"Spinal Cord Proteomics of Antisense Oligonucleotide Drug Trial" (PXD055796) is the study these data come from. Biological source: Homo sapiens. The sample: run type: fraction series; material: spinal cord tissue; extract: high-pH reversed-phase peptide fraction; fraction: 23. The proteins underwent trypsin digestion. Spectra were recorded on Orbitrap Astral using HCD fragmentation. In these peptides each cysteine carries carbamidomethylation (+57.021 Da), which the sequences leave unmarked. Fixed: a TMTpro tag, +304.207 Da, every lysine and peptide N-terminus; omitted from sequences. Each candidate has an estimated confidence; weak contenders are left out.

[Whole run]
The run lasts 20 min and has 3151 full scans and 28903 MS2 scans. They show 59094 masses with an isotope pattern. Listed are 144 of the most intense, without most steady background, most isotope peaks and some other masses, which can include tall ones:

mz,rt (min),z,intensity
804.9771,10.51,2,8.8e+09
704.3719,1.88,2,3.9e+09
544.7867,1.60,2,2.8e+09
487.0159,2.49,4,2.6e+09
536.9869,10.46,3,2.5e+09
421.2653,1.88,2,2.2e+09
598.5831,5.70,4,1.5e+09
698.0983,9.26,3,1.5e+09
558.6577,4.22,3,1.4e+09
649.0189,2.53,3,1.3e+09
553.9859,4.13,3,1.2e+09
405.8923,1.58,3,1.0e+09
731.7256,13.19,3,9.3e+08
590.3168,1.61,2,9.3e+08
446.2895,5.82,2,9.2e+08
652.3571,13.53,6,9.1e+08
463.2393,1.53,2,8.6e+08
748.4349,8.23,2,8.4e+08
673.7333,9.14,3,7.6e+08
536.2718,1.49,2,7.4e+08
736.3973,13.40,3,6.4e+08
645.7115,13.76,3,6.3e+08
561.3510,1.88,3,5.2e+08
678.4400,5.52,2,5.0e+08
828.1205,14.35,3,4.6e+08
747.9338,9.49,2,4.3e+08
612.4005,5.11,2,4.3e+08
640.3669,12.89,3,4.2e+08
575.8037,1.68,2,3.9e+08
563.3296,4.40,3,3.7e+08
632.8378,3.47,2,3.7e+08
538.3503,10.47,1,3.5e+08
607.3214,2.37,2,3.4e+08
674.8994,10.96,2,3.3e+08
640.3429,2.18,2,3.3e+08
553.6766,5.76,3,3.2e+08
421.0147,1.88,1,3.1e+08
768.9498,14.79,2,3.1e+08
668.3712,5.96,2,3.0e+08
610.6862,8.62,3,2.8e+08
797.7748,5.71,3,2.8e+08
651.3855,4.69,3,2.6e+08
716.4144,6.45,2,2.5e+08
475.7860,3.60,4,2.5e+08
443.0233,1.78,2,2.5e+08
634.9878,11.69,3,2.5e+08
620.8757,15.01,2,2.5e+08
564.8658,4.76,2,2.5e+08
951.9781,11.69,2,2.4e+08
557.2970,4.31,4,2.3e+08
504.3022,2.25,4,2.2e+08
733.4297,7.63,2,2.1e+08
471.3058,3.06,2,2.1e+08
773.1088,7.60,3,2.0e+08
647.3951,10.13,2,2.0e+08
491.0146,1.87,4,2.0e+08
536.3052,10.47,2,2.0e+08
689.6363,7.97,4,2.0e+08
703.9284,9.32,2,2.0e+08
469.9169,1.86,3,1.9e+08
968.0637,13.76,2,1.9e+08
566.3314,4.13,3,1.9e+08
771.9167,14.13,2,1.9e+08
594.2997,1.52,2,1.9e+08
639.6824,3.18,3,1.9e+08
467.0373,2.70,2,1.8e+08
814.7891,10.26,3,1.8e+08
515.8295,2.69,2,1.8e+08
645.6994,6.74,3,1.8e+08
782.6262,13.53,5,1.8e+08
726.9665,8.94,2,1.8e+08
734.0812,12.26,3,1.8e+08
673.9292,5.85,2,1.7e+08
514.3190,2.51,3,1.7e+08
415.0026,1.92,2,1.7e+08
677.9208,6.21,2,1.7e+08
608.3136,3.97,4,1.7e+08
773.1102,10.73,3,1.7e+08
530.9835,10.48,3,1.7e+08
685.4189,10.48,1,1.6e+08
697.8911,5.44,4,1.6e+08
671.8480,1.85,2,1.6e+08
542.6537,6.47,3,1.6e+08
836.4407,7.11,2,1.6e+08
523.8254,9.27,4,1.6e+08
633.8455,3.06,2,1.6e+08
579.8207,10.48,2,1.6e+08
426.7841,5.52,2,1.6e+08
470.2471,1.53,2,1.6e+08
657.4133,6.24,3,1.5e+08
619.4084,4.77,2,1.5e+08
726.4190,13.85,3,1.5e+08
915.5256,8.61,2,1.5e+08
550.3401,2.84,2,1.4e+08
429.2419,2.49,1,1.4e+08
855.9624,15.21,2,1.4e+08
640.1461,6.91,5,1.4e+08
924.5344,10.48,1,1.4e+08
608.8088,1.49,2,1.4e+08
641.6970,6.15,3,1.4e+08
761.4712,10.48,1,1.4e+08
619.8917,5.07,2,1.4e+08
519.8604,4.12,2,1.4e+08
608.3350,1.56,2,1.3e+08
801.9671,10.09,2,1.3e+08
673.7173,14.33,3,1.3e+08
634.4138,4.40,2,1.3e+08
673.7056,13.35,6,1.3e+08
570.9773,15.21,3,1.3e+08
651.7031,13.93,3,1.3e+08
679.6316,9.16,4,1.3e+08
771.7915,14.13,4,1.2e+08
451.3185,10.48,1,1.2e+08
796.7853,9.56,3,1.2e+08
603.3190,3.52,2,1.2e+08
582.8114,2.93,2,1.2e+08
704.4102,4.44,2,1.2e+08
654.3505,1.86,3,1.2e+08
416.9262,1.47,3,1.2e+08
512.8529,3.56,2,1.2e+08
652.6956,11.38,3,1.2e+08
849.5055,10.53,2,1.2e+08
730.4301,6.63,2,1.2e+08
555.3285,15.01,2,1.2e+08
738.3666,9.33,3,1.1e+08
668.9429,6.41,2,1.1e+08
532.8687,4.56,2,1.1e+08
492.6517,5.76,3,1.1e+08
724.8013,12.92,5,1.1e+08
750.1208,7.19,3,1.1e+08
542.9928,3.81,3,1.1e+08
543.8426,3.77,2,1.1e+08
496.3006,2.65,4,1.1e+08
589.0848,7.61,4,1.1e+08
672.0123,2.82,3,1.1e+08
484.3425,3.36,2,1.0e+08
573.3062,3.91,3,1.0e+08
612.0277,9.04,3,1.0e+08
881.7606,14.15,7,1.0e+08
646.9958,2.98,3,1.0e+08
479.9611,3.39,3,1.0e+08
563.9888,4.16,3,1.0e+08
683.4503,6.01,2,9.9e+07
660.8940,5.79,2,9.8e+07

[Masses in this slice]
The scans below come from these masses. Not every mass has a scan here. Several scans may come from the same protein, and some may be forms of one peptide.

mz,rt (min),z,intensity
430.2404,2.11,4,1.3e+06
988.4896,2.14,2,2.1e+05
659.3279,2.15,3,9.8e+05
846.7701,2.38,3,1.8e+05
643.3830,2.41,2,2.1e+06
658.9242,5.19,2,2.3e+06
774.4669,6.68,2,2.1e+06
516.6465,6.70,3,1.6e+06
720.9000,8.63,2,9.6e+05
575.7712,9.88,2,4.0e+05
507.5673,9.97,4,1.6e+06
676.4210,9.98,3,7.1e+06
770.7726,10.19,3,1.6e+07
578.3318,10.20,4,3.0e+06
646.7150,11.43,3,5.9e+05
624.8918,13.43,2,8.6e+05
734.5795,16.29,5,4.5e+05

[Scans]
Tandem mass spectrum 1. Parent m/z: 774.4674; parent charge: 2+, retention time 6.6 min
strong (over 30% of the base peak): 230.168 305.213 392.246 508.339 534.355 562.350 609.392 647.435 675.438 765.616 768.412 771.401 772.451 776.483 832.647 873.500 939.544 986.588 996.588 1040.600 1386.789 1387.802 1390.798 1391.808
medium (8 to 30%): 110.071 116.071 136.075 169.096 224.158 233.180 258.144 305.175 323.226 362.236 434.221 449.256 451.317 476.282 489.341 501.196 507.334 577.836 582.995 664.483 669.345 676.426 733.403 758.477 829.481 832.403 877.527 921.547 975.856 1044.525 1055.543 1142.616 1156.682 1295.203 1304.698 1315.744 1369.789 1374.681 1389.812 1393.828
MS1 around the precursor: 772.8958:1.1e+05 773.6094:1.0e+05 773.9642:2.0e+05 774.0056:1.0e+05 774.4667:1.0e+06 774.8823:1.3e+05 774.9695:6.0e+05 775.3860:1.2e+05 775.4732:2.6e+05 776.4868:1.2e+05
Call: SGLLTYTGK [firm]
From: NADH-cytochrome b5 reductase 1 (CYB5R1, Q9UHQ9)
Assigned peaks: y1 (451.317), y2 (508.339), y3 (609.392), y4 (772.451), y5 (873.500), y6 (986.588), y8 (1156.682), b1 (392.246), b3 (562.350), b4 (675.438), b5 (776.483), b6 (939.544), b7 (1040.600), b5-H2O (758.477), b6-H2O (921.547), a3 (534.355), a4 (647.435), imm. Y (136.075), cleaved tag (305.213)

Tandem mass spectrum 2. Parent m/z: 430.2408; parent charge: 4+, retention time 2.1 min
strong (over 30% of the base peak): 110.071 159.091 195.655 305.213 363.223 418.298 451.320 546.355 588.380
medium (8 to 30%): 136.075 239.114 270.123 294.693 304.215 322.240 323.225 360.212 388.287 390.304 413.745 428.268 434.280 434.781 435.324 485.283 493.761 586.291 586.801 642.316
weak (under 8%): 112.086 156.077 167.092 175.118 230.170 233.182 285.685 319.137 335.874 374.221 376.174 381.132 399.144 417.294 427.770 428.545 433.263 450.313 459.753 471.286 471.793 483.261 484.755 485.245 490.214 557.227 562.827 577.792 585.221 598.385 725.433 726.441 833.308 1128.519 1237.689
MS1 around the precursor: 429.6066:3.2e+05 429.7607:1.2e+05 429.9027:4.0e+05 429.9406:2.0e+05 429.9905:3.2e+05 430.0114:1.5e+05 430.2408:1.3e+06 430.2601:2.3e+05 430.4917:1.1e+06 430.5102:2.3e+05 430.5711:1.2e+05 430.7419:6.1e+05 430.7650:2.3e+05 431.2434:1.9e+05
Call: IQWCTHHK [firm]
From: S-phase kinase-associated protein 1 (SKP1, P63208)
Assigned peaks: y1 (451.320), y2 (588.380), y2(2+) (294.693), y3 (725.433), y3(2+) (363.223), y4(2+) (413.745), y5(2+) (493.761), y6(2+) (586.801), b1 (418.298), b2 (546.355), y5-H2O(2+) (484.755), y5-NH3(2+) (485.245), y6-H2O(2+) (577.792), y7-NH3(2+) (642.316), a1 (390.304), internal TH (239.114), internal THH (376.174), internal CTH-H2O (381.132), internal CTH (399.144), internal WCTH (585.221), imm. H (110.071), imm. W (159.091), cleaved tag (305.213)

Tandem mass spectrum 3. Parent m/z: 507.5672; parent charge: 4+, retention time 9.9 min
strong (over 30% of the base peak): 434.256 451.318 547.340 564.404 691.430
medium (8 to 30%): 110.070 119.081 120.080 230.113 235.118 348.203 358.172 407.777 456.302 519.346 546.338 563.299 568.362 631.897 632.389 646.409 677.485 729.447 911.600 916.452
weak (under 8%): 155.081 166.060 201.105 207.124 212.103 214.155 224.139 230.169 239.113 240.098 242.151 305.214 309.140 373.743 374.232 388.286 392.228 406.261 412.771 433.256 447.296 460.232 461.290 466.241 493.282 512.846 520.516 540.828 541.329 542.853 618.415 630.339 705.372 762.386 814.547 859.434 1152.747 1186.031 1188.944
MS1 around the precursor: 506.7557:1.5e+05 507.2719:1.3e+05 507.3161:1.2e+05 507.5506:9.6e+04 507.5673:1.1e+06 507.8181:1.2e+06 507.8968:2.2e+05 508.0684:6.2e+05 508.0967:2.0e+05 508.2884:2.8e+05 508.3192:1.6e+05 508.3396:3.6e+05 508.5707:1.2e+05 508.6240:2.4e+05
Call: ELVTQQLPHLLK [firm]
From: Protein S100-A13 (S100A13, Q99584)
Assigned peaks: y1 (451.318), y2 (564.404), y3 (677.485), y4 (814.547), y4(2+) (407.777), y5 (911.600), y5(2+) (456.302), y6(2+) (512.846), y7 (1152.747), y9(2+) (691.430), y9(3+) (461.290), b1 (434.256), b2 (547.340), b3 (646.409), y7-NH3(2+) (568.362), y8-NH3(2+) (632.389), b4-H2O (729.447), a1 (406.261), a2 (519.346), a3 (618.415), internal PH-CO (207.124), internal TQ-H2O (212.103), internal QL-CO (214.155), internal TQ (230.113), internal PH (235.118), internal QL (242.151), internal LPH (348.203), internal TQQ (358.172), imm. H (110.070), cleaved tag (305.214)

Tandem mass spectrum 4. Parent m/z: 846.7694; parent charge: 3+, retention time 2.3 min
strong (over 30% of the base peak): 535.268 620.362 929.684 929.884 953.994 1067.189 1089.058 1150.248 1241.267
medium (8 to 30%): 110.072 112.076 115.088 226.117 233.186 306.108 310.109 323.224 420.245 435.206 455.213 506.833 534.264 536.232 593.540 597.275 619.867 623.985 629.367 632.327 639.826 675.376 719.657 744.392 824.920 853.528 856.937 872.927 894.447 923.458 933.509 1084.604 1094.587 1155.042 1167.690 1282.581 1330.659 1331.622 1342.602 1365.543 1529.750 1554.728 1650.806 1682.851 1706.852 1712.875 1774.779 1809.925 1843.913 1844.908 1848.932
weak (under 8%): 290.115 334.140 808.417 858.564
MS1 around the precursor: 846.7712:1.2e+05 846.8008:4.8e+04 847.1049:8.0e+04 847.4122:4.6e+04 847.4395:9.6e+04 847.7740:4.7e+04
Call: DDPPPPEDDEN(deam)KEK [good]
From: S-phase kinase-associated protein 1 (SKP1, P63208)
Assigned peaks: y3(2+) (506.833), y8(2+) (808.417), y9 (1712.875), y9(2+) (856.937), y10 (1809.925), y11(2+) (953.994), b1 (420.245), b2 (535.268), b3 (632.327), b9 (1282.581), y5-H2O(2+) (619.867), y5-NH3(2+) (620.362), internal PPPED (536.232)

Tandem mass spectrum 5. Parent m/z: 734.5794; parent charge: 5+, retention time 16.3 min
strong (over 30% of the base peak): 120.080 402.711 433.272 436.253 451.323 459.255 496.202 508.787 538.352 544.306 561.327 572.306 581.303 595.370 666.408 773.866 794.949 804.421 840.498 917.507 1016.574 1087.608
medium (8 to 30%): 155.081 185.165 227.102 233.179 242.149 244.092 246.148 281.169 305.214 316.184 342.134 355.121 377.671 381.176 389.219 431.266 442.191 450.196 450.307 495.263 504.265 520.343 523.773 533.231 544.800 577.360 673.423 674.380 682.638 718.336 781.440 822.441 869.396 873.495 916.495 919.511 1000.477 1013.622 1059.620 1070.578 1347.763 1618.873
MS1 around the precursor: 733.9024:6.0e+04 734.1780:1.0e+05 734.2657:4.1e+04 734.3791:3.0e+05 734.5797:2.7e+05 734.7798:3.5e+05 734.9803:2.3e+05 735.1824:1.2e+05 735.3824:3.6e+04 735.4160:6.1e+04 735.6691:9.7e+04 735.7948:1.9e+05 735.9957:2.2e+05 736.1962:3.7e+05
Call: QQQDLVAFLQLVGCSLQGGCPGPEDAGSK picked at isotope +1 [firm]
From: Gasdermin-E (GSDME, O60443)
Assigned peaks: y1 (451.323), y2 (538.352), y3 (595.370), y4 (666.408), y5 (781.440), y7(2+) (504.265), y9(2+) (581.303), y12(2+) (718.336), b1 (433.272), b2 (561.327), b4 (804.421), b5 (917.507), b6 (1016.574), b7 (1087.608), b9 (1347.763), y2-H2O (520.343), y3-H2O (577.360), y7-H2O(2+) (495.263), y8-H2O(2+) (523.773), y9-H2O(2+) (572.306), y13-NH3(2+) (773.866), b2-NH3 (544.306), b7-NH3 (1070.578), internal PG (155.081), internal PE (227.102), internal LQ (242.149), internal QD (244.092), internal PGPE (381.176), internal FLQ (389.219), internal LVAF (431.266), internal PGPED (496.202), imm. F (120.080), cleaved tag (305.214)

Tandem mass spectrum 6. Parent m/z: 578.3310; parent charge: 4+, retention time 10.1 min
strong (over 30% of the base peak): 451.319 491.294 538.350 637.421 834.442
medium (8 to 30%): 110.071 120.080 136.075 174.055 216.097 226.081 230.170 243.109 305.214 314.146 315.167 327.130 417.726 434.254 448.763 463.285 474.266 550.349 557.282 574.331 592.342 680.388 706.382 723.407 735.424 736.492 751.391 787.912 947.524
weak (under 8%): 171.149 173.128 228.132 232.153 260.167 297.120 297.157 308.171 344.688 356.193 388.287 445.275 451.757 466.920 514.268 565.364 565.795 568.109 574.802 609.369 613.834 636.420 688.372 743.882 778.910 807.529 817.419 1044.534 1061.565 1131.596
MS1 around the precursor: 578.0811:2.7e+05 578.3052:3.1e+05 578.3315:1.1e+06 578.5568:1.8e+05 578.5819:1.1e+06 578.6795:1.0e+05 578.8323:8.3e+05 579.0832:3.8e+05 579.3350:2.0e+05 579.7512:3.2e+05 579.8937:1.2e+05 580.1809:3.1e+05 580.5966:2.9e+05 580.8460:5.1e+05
Call: WTNQLNSLNQAVVSK [firm]
From: COP9 signalosome complex subunit 2 (COPS2, P61201)
Assigned peaks: y1 (451.319), y2 (538.350), y3 (637.421), y4 (736.492), y5 (807.529), b1 (491.294), b2 (592.342), b3 (706.382), b4 (834.442), b5 (947.524), b6 (1061.565), b2-H2O (574.331), b3-H2O (688.372), b4-NH3 (817.419), b6-NH3 (1044.534), internal TN (216.097), internal LN (228.132), internal NQ (243.109), internal LNS-H2O (297.157), internal NQA (314.146), internal LNS (315.167), internal NQL (356.193), cleaved tag (305.214)

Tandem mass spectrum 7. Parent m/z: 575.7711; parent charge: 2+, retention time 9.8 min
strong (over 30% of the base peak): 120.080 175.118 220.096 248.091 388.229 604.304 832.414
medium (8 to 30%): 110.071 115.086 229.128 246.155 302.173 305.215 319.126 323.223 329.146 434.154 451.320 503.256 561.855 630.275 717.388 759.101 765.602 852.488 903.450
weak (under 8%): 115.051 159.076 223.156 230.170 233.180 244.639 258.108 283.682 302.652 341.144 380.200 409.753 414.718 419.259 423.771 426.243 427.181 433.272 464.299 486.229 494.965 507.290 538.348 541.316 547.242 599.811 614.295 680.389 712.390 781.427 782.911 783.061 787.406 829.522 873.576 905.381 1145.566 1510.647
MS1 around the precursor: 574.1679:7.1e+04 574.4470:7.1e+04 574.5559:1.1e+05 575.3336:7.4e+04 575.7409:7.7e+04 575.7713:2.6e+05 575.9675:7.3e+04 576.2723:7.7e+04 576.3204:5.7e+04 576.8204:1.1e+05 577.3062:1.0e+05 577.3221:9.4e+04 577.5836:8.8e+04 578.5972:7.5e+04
Call: unidentified

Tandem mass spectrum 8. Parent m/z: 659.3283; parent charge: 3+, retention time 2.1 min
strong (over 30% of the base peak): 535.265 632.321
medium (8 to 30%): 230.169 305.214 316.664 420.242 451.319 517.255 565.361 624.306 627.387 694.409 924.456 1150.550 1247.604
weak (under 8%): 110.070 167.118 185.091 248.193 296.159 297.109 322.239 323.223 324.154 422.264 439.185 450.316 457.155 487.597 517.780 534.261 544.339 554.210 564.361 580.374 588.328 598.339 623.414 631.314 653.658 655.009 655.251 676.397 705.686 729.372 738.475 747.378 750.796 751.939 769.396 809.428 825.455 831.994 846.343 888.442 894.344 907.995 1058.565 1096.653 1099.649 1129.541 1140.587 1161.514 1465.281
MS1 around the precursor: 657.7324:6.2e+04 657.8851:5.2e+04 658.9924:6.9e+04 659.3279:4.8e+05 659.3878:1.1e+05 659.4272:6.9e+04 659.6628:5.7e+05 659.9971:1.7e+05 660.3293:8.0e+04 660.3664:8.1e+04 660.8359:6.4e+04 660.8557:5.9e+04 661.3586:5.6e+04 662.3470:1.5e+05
Against scan 4, the neutral mass is about 562.32 Da lighter. Recurring here: that scan's b1, b2 and b3. Moved by the same mass: that scan's y9 to 1150.550 (y7 here), y10 to 1247.604 (y8 here).
Call: DDPPPPEDDENK [firm]
From: S-phase kinase-associated protein 1 (SKP1, P63208)
Assigned peaks: y1 (451.319), y2 (565.361), y3 (694.409), y4 (809.428), y5 (924.456), y7 (1150.550), y8 (1247.604), y8(2+) (624.306), b1 (420.242), b2 (535.265), b3 (632.321), b4 (729.372), y3-H2O (676.397), b2-H2O (517.255), parent-NH3(3+) (653.658), internal PPE (324.154), internal PPED (439.185), internal PEDD (457.155), internal PPEDD (554.210), cleaved tag (305.214)

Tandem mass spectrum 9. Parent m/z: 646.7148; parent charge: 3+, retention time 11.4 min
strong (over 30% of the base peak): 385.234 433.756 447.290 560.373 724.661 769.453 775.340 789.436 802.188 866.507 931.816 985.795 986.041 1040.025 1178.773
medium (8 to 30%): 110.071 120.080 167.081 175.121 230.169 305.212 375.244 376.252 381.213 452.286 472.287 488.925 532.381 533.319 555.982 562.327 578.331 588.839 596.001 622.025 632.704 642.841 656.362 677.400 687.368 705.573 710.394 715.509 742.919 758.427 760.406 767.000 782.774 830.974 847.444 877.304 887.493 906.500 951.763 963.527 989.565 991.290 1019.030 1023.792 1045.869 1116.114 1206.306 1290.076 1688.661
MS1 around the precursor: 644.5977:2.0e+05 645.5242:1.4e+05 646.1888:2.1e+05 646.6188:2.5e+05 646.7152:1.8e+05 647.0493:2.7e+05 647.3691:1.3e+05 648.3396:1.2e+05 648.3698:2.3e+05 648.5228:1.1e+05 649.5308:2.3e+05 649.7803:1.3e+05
Call: AALPSLTNPPSLSPIR [good]
From: Huntingtin (HTT, P42858)
Assigned peaks: y1 (175.121), y4 (472.287), y7 (769.453), y7(2+) (385.234), y8 (866.507), y8(2+) (433.756), b1 (376.252), b2 (447.290), b3 (560.373), y9-NH3 (963.527), y11-H2O(2+) (588.839), a3 (532.381), cleaved tag (305.212)

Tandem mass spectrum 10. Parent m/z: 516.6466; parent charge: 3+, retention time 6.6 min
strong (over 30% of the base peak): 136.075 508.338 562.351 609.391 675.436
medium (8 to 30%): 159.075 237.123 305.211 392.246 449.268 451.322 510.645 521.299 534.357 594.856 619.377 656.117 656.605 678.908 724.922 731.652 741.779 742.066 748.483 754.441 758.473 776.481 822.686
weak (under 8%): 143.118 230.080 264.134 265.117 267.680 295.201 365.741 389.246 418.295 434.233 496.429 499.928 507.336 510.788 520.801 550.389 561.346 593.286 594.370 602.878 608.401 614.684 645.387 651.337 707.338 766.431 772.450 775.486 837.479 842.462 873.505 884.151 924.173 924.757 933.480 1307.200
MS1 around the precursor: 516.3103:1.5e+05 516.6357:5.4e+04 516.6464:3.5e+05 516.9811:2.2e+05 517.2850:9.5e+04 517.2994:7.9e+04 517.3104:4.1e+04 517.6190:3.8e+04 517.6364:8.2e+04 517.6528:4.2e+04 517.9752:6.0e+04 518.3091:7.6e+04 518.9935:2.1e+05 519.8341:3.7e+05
Same neutral mass as scan 1, in a different charge state and at about the same time. The peaks in common include that scan's b3, b4, b5, y1, y2, y3, y4 and y5.
Call: SGLLTYTGK [firm]
From: NADH-cytochrome b5 reductase 1 (CYB5R1, Q9UHQ9)
Assigned peaks: y1 (451.322), y2 (508.338), y3 (609.391), y4 (772.450), y5 (873.505), b1 (392.246), b2 (449.268), b3 (562.351), b4 (675.436), b5 (776.481), y4-H2O (754.441), b5-H2O (758.473), a3 (534.357), a5 (748.483), parent-H2O(3+) (510.645), internal TG (159.075), internal TY-CO (237.123), internal TY (265.117), imm. Y (136.075)

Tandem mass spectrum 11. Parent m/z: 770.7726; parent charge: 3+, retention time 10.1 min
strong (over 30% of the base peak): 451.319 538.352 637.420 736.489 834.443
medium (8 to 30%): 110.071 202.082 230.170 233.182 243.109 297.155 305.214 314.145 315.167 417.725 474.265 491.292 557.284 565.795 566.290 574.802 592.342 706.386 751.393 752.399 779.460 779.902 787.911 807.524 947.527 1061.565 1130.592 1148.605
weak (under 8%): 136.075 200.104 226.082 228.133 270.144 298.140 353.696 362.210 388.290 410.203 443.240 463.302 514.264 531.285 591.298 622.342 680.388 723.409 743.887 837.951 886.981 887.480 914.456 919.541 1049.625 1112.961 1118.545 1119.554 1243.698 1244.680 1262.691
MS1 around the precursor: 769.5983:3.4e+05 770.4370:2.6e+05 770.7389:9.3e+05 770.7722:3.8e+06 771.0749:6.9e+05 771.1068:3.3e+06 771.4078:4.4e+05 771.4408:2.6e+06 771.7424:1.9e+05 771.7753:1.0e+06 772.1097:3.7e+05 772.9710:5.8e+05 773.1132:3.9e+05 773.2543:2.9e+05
Same neutral mass as scan 6, in a different charge state and at about the same time. Recurring here: scan 6's b4, b5, b6, y1, y2, y3, y4 and y5.
Call: WTNQLNSLNQAVVSK [firm]
From: COP9 signalosome complex subunit 2 (COPS2, P61201)
Assigned peaks: y1 (451.319), y2 (538.352), y3 (637.420), y4 (736.489), y5 (807.524), y7 (1049.625), b1 (491.292), b2 (592.342), b3 (706.386), b4 (834.443), b5 (947.527), b6 (1061.565), b7 (1148.605), b7-H2O (1130.592), a1 (463.302), internal QA (200.104), internal NS (202.082), internal LN (228.133), internal NQ (243.109), internal LNS-H2O (297.155), internal NQA (314.145), internal LNS (315.167), cleaved tag (305.214)

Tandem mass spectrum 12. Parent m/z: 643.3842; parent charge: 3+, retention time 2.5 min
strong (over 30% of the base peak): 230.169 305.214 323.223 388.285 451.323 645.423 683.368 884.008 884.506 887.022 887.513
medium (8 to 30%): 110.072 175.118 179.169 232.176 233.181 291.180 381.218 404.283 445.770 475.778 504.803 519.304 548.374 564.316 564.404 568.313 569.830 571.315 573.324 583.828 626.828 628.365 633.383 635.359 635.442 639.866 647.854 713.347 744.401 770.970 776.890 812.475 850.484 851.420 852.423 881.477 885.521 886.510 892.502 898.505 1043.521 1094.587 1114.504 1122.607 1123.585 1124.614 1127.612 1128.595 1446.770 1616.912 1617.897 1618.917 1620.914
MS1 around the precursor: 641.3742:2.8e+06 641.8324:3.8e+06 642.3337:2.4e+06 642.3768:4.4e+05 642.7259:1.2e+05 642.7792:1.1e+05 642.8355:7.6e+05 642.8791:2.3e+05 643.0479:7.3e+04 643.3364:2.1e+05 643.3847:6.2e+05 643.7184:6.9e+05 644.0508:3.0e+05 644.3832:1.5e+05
Call: VCASEKPPK [good]
From: Ubiquitin carboxyl-terminal hydrolase 5 (USP5, P45974)
Assigned peaks: y1 (451.323), y2 (548.374), y3 (645.423), b1 (404.283), b2 (564.316), b3 (635.359), b5 (851.420), cleaved tag (305.214)

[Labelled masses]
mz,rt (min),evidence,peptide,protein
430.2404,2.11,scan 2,IQWCTHHK,SKP1
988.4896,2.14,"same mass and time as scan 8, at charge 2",DDPPPPEDDENK,SKP1
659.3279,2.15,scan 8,DDPPPPEDDENK,SKP1
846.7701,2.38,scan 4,DDPPPPEDDEN(deam)KEK,SKP1
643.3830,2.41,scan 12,VCASEKPPK,USP5
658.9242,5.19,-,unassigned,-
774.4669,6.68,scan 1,SGLLTYTGK,CYB5R1
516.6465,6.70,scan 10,SGLLTYTGK,CYB5R1
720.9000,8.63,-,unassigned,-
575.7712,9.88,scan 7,unassigned,-
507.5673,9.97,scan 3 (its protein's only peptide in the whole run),ELVTQQLPHLLK,S100A13 (rests on one peptide)
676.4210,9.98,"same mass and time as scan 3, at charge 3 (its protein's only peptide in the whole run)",ELVTQQLPHLLK,S100A13 (rests on one peptide)
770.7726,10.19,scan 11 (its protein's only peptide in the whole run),WTNQLNSLNQAVVSK,COPS2 (rests on one peptide)
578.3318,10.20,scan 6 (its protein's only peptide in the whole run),WTNQLNSLNQAVVSK,COPS2 (rests on one peptide)
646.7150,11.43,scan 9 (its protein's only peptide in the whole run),AALPSLTNPPSLSPIR,HTT (rests on one peptide)
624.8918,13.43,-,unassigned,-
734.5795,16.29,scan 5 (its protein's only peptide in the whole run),QQQDLVAFLQLVGCSLQGGCPGPEDAGSK picked at isotope +1,GSDME (rests on one peptide)

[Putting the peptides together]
- Scans 2, 4 and 8: 3 peptides of S-phase kinase-associated protein 1 (SKP1, P63208). These scans cover residues 59-80 of its 163 residues.